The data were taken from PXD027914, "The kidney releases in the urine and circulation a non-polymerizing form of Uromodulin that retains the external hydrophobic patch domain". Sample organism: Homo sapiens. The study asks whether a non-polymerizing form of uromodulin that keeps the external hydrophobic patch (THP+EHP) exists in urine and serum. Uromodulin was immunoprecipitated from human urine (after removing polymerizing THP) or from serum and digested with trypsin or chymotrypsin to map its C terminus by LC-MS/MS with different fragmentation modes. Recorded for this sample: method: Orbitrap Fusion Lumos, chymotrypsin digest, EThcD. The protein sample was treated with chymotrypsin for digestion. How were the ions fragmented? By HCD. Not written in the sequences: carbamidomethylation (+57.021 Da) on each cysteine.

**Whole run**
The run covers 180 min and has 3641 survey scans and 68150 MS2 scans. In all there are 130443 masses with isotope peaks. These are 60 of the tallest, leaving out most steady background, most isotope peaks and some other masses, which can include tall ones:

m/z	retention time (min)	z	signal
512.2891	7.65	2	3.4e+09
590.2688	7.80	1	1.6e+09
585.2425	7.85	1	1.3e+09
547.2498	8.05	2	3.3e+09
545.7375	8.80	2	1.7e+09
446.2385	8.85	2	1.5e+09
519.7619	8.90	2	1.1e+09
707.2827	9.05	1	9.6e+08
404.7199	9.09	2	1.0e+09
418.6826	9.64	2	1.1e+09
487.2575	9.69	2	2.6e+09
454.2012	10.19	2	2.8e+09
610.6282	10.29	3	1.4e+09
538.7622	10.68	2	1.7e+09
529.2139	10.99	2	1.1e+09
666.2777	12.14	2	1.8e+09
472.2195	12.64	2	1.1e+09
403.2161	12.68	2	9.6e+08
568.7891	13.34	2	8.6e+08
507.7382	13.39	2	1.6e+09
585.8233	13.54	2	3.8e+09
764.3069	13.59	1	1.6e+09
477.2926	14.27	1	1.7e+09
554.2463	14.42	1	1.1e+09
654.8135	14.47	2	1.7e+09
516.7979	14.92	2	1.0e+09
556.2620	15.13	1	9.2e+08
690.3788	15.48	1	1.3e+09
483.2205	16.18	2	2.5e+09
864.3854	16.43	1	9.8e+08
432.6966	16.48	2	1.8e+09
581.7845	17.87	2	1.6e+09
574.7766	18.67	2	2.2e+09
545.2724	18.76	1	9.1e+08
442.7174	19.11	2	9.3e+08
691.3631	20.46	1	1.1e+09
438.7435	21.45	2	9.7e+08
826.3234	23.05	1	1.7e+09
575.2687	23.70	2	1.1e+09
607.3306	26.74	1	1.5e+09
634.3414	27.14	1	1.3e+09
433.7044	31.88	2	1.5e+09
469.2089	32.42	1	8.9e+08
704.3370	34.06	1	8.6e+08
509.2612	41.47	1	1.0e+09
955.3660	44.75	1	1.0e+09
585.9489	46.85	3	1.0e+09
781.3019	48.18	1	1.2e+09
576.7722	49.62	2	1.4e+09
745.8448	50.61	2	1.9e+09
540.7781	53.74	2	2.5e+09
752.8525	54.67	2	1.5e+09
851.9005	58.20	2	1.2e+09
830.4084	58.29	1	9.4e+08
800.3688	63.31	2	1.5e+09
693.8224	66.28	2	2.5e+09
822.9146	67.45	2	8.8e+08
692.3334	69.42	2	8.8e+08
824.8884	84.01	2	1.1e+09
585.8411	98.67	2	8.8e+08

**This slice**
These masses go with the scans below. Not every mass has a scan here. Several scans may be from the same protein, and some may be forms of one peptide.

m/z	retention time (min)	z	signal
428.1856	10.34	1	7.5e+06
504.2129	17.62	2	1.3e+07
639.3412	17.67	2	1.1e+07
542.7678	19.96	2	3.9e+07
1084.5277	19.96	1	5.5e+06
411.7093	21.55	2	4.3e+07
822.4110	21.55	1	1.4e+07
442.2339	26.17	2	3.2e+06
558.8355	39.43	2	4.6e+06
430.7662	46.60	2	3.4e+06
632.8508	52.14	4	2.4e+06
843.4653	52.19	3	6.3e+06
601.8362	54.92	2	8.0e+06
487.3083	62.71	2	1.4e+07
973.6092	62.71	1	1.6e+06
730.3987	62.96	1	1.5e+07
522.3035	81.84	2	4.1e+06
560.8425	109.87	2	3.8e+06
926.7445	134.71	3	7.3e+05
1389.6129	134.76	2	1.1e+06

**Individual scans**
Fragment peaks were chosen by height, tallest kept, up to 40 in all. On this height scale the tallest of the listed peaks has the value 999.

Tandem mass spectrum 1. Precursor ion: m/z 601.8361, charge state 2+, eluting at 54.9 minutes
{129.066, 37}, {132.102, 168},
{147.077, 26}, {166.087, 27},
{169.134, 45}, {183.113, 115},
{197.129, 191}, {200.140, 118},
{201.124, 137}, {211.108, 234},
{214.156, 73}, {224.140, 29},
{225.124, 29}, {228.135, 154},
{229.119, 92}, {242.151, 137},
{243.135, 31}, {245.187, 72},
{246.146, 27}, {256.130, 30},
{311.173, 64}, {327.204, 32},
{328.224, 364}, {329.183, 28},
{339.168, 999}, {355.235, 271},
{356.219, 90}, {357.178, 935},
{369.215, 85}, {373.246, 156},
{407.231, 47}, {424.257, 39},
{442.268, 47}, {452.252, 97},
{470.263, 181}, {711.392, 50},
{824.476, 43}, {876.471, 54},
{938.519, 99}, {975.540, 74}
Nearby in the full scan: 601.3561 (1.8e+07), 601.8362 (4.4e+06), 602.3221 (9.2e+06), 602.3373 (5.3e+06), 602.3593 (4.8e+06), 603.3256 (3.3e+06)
Shortlist:
1) NLVQRNVNVF, probability 99%
From: L-lactate dehydrogenase B chain (LDHB, P07195)
Fragment annotation: 166.087 -> y1, 200.140 -> a2, 211.108 -> b2-NH3, 228.135 -> b2, 327.204 -> b3, 824.476 -> b7, 876.471 -> y7, 938.519 -> b8, 975.540 -> y8

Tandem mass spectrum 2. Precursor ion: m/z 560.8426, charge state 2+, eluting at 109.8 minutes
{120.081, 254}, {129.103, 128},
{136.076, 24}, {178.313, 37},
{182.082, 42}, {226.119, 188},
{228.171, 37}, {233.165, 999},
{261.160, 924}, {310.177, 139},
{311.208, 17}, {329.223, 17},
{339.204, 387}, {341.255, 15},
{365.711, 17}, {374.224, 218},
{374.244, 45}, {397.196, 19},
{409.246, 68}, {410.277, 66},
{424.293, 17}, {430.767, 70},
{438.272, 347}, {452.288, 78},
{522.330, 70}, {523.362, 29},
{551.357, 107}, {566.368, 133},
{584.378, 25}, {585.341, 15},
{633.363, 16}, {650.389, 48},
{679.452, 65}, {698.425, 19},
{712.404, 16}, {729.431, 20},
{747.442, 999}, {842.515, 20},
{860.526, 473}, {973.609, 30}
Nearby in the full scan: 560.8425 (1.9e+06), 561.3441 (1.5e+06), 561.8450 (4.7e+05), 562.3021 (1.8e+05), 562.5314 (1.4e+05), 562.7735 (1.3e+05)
Shortlist:
1) FIIPQIVKY, probability 99%
From: L-lactate dehydrogenase B chain (LDHB, P07195)
Fragment annotation: 120.081 -> Imm-F, 136.076 -> Imm-Y, 182.082 -> y1, 226.119 -> internal-PQ, 228.171 -> internal-VK, 233.165 -> a2, 261.160 -> b2, 310.177 -> y2, 339.204 -> internal-IPQ, 341.255 -> internal-IVK, 365.711 -> y6-NH3²⁺, 374.224 -> y6²⁺, 374.244 -> b3, 409.246 -> y3, 430.767 -> y7²⁺, 438.272 -> internal-PQIV, 452.288 -> internal-IIPQ, 522.330 -> y4, 566.368 -> internal-PQIVK, 633.363 -> y5-NH3, 650.389 -> y5, 747.442 -> y6, 860.526 -> y7, 973.609 -> y8

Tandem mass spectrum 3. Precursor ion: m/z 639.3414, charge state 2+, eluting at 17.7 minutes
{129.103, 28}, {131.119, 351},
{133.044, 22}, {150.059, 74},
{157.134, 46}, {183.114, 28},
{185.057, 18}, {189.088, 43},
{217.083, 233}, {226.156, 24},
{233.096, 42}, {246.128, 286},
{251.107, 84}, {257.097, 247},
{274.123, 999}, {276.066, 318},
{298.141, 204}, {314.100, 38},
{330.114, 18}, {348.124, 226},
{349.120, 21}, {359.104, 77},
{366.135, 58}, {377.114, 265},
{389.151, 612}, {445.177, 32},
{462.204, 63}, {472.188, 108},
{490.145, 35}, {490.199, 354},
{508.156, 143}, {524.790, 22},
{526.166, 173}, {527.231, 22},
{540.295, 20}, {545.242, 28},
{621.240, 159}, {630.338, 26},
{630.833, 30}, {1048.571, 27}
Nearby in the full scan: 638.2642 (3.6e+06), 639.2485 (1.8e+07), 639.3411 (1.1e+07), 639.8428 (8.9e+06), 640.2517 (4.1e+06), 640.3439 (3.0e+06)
Shortlist:
1) QTPKIVADKDY, probability 60%
From: L-lactate dehydrogenase B chain (LDHB, P07195), if the peptide is right
Fragment annotation: 524.790 -> y9²⁺, 540.295 -> b10-NH3²⁺, 630.338 -> prec-H2O²⁺, 630.833 -> prec-NH3²⁺, 1048.571 -> y9

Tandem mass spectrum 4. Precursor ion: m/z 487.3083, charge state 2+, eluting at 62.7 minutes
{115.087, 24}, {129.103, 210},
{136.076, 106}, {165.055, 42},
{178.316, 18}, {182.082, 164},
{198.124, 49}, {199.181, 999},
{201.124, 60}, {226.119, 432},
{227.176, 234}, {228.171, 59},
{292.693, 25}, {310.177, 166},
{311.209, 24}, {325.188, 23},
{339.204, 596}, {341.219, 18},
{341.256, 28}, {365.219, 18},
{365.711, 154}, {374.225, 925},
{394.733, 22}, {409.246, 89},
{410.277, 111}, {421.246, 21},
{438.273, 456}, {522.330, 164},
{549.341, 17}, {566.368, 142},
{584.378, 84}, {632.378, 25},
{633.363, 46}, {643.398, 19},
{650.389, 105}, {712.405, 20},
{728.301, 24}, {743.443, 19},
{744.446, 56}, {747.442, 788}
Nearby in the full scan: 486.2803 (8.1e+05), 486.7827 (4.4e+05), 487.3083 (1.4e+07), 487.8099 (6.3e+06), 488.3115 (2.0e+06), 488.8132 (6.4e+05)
Compared with scan 2, the neutral mass is about 147.07 Da lighter. The peaks in common include scan 2's y1, y2, y3, y4, y5, y6 and y6²⁺. Moved by the same mass: scan 2's b3 to 227.176 (b2 here).
Shortlist:
1) IIPQIVKY, probability 98%
From: L-lactate dehydrogenase B chain (LDHB, P07195)
Fragment annotation: 136.076 -> Imm-Y, 182.082 -> y1, 198.124 -> internal-PQ-CO, 199.181 -> a2, 226.119 -> internal-PQ, 227.176 -> b2, 228.171 -> internal-VK, 310.177 -> y2, 339.204 -> internal-IPQ, 341.219 -> internal-QIV, 341.256 -> internal-IVK, 365.711 -> y6-NH3²⁺, 374.225 -> y6²⁺, 409.246 -> y3, 438.273 -> internal-PQIV, 522.330 -> y4, 566.368 -> internal-PQIVK, 633.363 -> y5-NH3, 650.389 -> y5, 747.442 -> y6

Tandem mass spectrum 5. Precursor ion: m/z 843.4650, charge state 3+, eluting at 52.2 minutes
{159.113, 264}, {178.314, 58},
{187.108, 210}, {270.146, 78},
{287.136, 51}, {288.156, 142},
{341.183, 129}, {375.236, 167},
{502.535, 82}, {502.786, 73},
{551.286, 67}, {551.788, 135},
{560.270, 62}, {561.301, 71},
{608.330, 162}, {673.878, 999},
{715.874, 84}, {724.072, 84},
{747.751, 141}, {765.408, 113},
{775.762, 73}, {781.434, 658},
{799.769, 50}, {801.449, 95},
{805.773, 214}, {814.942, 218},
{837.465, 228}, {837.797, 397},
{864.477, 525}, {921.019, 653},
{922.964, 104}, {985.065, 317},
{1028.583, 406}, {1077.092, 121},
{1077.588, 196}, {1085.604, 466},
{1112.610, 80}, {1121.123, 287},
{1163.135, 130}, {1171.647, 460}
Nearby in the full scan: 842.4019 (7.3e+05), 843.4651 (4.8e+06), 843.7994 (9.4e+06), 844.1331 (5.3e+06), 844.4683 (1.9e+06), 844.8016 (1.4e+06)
Shortlist:
1) SVTANSKIVVVTAGVRQQEGESRL, probability 99%
From: L-lactate dehydrogenase B chain (LDHB, P07195)
Fragment annotation: 159.113 -> a2, 187.108 -> b2, 270.146 -> b3-H2O, 287.136 -> internal-TAN, 288.156 -> b3, 341.183 -> b4-H2O, 375.236 -> y3, 551.788 -> y9²⁺, 560.270 -> b6, 561.301 -> y5, 715.874 -> y13²⁺, 747.751 -> y21³⁺, 765.408 -> y14²⁺, 781.434 -> y22³⁺, 801.449 -> b8, 814.942 -> y15²⁺, 837.465 -> prec-H2O³⁺, 837.797 -> prec-NH3³⁺, 864.477 -> y16²⁺, 921.019 -> y17²⁺, 985.065 -> y18²⁺, 1028.583 -> y19²⁺, 1077.092 -> y20-NH3²⁺, 1077.588 -> b21²⁺, 1085.604 -> y20²⁺, 1112.610 -> y21-NH3²⁺, 1121.123 -> y21²⁺, 1163.135 -> y22-NH3²⁺, 1171.647 -> y22²⁺

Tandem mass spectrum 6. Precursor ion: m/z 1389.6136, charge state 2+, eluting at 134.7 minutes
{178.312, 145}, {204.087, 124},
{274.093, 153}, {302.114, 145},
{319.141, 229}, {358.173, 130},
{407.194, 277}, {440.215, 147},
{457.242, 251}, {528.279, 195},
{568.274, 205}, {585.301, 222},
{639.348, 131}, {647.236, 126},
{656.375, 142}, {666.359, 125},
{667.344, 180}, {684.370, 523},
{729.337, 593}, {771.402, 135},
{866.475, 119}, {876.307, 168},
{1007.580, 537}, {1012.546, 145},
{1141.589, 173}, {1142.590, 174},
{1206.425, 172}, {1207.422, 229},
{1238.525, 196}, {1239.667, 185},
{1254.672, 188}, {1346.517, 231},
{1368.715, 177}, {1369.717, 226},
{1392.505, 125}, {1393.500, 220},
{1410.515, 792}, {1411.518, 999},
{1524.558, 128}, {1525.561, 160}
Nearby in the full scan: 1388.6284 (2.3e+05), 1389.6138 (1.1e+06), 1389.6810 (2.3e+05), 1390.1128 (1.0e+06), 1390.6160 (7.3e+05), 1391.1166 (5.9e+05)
Shortlist:
1) SGVNVAGVSLQELNPEM(+15.99)GTDNDSENW, probability 90%
From: L-lactate dehydrogenase B chain (LDHB, P07195)
Fragment annotation: 302.114 -> y2-NH3, 319.141 -> y2, 358.173 -> b4, 440.215 -> b5-NH3, 457.242 -> b5, 528.279 -> b6, 568.274 -> b7-NH3, 585.301 -> b7, 647.236 -> internal-PEM(+15.99)GTD, 656.375 -> a8, 666.359 -> b8-H2O, 667.344 -> b8-NH3, 684.370 -> b8, 771.402 -> b9, 866.475 -> b10-H2O, 1012.546 -> b11, 1141.589 -> b12, 1142.590 -> b12 M+1, 1254.672 -> b13, 1346.517 -> y12-CH4SO, 1368.715 -> b14, 1369.717 -> b14 M+1, 1392.505 -> y12-H2O, 1393.500 -> y12-NH3, 1410.515 -> y12, 1411.518 -> y12 M+1, 1524.558 -> y13, 1525.561 -> y13 M+1

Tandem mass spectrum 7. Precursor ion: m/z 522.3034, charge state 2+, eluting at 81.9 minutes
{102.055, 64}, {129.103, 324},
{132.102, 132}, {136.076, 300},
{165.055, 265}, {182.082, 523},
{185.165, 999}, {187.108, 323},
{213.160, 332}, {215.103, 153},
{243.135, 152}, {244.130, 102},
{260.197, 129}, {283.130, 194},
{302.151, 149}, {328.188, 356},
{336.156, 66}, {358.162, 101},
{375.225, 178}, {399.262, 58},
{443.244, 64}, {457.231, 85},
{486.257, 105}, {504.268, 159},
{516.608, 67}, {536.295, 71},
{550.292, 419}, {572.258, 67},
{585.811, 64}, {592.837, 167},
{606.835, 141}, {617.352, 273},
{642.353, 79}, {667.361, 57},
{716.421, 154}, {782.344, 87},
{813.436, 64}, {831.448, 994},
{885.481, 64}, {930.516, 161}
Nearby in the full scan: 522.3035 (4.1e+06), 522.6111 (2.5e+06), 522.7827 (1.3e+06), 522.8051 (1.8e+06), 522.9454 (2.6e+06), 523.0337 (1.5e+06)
Shortlist:
1) LVDVLEDKL, probability 50%
2) LVDVIEDKL, probability 50%
Mass alone cannot separate the I and L versions.
From: L-lactate dehydrogenase B chain (LDHB, P07195) (or a close relative)
Fragment annotation (top candidate): 102.055 -> Imm-E, 132.102 -> y1, 185.165 -> a2, 187.108 -> internal-VD-CO, 213.160 -> b2, 215.103 -> internal-VD, 243.135 -> internal-LE, 244.130 -> internal-DK, 260.197 -> y2, 328.188 -> b3, 358.162 -> internal-LED, 375.225 -> y3, 457.231 -> internal-DVLE, 486.257 -> y4-H2O, 504.268 -> y4, 617.352 -> y5, 716.421 -> y6, 813.436 -> y7-H2O, 831.448 -> y7, 930.516 -> y8

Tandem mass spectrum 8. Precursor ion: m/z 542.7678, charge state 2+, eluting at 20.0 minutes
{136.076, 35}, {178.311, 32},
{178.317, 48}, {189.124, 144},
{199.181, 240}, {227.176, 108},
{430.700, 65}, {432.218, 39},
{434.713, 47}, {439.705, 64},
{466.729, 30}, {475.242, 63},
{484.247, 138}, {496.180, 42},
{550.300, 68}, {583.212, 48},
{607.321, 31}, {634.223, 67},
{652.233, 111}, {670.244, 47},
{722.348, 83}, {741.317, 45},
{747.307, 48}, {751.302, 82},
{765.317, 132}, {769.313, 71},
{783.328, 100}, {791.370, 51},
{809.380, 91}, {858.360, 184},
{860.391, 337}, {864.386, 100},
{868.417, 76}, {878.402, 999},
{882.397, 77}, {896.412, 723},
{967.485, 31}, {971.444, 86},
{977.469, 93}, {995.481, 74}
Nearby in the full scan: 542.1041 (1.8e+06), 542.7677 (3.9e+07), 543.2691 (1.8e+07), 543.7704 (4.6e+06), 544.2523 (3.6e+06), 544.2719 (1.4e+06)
Shortlist:
1) ILGEHGDSSVA, probability 99%
From: L-lactate dehydrogenase B chain (LDHB, P07195)
Fragment annotation: 189.124 -> y2, 199.181 -> a2, 227.176 -> b2, 439.705 -> b9-H2O²⁺, 550.300 -> b5, 607.321 -> b6, 722.348 -> b7, 783.328 -> y8-H2O, 791.370 -> b8-H2O, 809.380 -> b8, 858.360 -> y9, 868.417 -> a9, 878.402 -> b9-H2O, 896.412 -> b9, 967.485 -> a10, 971.444 -> y10, 977.469 -> b10-H2O, 995.481 -> b10

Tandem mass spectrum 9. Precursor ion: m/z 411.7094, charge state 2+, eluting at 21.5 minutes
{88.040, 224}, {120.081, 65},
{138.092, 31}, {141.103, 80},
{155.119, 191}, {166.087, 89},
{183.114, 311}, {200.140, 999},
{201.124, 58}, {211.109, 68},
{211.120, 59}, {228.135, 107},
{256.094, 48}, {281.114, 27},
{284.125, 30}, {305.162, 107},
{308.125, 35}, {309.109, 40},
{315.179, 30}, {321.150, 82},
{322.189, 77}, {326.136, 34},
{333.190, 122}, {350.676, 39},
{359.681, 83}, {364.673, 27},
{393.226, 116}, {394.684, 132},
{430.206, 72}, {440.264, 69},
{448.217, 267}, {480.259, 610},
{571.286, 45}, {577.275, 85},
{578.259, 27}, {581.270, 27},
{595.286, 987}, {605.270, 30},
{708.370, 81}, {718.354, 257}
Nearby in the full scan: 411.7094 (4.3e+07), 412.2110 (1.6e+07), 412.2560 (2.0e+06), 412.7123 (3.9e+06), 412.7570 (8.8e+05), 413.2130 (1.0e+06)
Shortlist:
1) NLDSARF, probability 99%
From: L-lactate dehydrogenase B chain (LDHB, P07195) (or a close relative)
Fragment annotation: 88.040 -> Imm-D, 120.081 -> Imm-F, 166.087 -> y1, 200.140 -> a2, 211.109 -> b2-NH3, 228.135 -> b2, 305.162 -> y2-NH3, 315.179 -> internal-SAR, 322.189 -> y2, 326.136 -> b3-NH3, 393.226 -> y3, 430.206 -> internal-DSAR, 480.259 -> y4, 577.275 -> y5-H2O, 578.259 -> y5-NH3, 595.286 -> y5, 708.370 -> y6

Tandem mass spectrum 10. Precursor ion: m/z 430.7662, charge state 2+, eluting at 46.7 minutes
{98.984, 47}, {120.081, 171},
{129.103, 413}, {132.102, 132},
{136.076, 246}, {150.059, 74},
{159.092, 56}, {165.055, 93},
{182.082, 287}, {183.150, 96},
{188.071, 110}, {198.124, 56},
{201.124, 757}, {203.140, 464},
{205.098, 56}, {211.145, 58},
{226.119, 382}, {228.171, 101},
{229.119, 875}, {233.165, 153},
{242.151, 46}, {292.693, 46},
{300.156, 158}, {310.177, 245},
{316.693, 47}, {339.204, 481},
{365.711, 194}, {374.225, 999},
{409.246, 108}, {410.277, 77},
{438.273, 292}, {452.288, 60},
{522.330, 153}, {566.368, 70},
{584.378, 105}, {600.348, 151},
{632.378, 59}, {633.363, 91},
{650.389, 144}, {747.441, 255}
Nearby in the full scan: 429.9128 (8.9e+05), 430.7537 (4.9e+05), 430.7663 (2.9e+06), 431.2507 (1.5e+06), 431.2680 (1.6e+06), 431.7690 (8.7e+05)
Compared with scan 4, this peptide measures about 113.08 Da lighter. Shared peaks include that scan's y1, y2, y3, y4, y5, y6 and y6²⁺.
Shortlist:
1) IPQIVKY, probability 99%
From: L-lactate dehydrogenase B chain (LDHB, P07195)
Fragment annotation: 136.076 -> Imm-Y, 182.082 -> y1, 183.150 -> a2, 198.124 -> internal-PQ-CO, 211.145 -> b2, 226.119 -> internal-PQ, 228.171 -> internal-VK, 242.151 -> internal-QI, 310.177 -> y2, 339.204 -> b3, 365.711 -> y6-NH3²⁺, 374.225 -> y6²⁺, 409.246 -> y3, 438.273 -> internal-PQIV, 452.288 -> b4, 522.330 -> y4, 566.368 -> internal-PQIVK, 633.363 -> y5-NH3, 650.389 -> y5, 747.441 -> y6

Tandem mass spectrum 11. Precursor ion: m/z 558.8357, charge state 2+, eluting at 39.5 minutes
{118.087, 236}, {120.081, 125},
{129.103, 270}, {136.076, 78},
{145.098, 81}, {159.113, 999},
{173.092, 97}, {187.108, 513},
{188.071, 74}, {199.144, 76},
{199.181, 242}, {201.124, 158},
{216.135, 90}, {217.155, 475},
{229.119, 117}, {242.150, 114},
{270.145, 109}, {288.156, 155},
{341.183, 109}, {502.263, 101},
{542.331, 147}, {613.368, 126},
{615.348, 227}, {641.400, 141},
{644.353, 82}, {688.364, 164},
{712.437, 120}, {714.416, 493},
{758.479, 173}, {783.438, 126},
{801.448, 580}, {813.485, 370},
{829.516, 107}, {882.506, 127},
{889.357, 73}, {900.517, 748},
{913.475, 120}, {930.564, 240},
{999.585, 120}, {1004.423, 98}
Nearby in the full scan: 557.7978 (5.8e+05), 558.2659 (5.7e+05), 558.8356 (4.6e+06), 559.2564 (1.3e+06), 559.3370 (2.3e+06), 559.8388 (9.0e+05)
Compared with scan 5, this peptide measures about 1411.72 Da lighter. Recurring here: that scan's b2, b3 and b8.
Shortlist:
1) SVTANSKIVVV, probability 99%
From: L-lactate dehydrogenase B chain (LDHB, P07195)
Fragment annotation: 118.087 -> y1, 145.098 -> internal-TA-CO, 159.113 -> a2, 173.092 -> internal-TA, 187.108 -> b2, 199.144 -> y2-H2O, 201.124 -> internal-VT, 216.135 -> internal-SK, 217.155 -> y2, 270.145 -> b3-H2O, 288.156 -> b3, 341.183 -> b4-H2O, 688.364 -> b7, 758.479 -> y7, 783.438 -> b8-H2O, 801.448 -> b8, 829.516 -> y8, 882.506 -> b9-H2O, 900.517 -> b9, 930.564 -> y9, 999.585 -> b10

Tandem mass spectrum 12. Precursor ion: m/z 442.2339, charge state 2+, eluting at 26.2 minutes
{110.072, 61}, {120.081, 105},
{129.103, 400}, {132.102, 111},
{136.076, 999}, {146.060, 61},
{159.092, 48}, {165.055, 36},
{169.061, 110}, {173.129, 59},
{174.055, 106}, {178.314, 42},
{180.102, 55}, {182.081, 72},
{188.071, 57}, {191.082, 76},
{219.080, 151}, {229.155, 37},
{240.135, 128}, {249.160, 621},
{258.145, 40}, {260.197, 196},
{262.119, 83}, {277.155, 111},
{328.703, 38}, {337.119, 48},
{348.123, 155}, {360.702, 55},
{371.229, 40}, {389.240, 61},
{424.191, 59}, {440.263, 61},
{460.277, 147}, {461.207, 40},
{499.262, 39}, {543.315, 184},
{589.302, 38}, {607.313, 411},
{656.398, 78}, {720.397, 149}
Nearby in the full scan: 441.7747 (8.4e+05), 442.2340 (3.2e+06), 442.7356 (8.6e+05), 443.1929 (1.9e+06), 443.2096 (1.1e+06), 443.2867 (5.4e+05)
Shortlist:
1) YLM(+15.99)AEKL, probability 99%
From: L-lactate dehydrogenase B chain (LDHB, P07195)
Fragment annotation: 132.102 -> y1, 136.076 -> Imm-Y, 219.080 -> internal-M(+15.99)A, 240.135 -> internal-EK-H2O, 249.160 -> a2, 258.145 -> internal-EK, 260.197 -> y2, 277.155 -> b2, 328.703 -> y6-CH4SO²⁺, 348.123 -> internal-M(+15.99)AE, 360.702 -> y6²⁺, 371.229 -> y3-H2O, 389.240 -> y3, 424.191 -> b3, 460.277 -> y4, 461.207 -> internal-LM(+15.99)AE, 543.315 -> y5-CH4SO, 589.302 -> y5-H2O, 607.313 -> y5, 656.398 -> y6-CH4SO, 720.397 -> y6

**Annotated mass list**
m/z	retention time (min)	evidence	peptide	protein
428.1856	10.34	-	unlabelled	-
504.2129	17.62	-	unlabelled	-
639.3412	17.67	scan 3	QTPKIVADKDY (uncertain)	LDHB, if the peptide is right
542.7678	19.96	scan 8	ILGEHGDSSVA	LDHB
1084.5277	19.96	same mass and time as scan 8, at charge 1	ILGEHGDSSVA	LDHB
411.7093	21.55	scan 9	NLDSARF	LDHB (or a close relative)
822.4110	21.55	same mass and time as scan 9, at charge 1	NLDSARF	LDHB (or a close relative)
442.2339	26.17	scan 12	YLM(+15.99)AEKL	LDHB
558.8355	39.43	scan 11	SVTANSKIVVV	LDHB
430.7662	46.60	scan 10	IPQIVKY	LDHB
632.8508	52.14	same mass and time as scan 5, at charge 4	SVTANSKIVVVTAGVRQQEGESRL	LDHB
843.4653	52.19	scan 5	SVTANSKIVVVTAGVRQQEGESRL	LDHB
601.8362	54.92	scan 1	NLVQRNVNVF	LDHB
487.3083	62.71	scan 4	IIPQIVKY	LDHB
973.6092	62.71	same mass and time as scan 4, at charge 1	IIPQIVKY	LDHB
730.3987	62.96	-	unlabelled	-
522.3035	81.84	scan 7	LVDVLEDKL (I or L uncertain)	LDHB (or a close relative)
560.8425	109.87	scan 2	FIIPQIVKY	LDHB
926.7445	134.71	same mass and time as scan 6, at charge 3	SGVNVAGVSLQELNPEM(+15.99)GTDNDSENW	LDHB
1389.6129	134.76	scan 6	SGVNVAGVSLQELNPEM(+15.99)GTDNDSENW	LDHB

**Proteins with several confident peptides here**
- Scans 1, 2, 4, 5, 6, 7, 8, 9, 10, 11 and 12: 11 peptides of L-lactate dehydrogenase B chain (LDHB, P07195). These scans cover residues 51-59, 85-118, 120-128, 165-171, 173-179, 190-200 and 203-228 of its 334 residues. 2 of the peptides could also come from a close relative. Scan 3 may belong here too.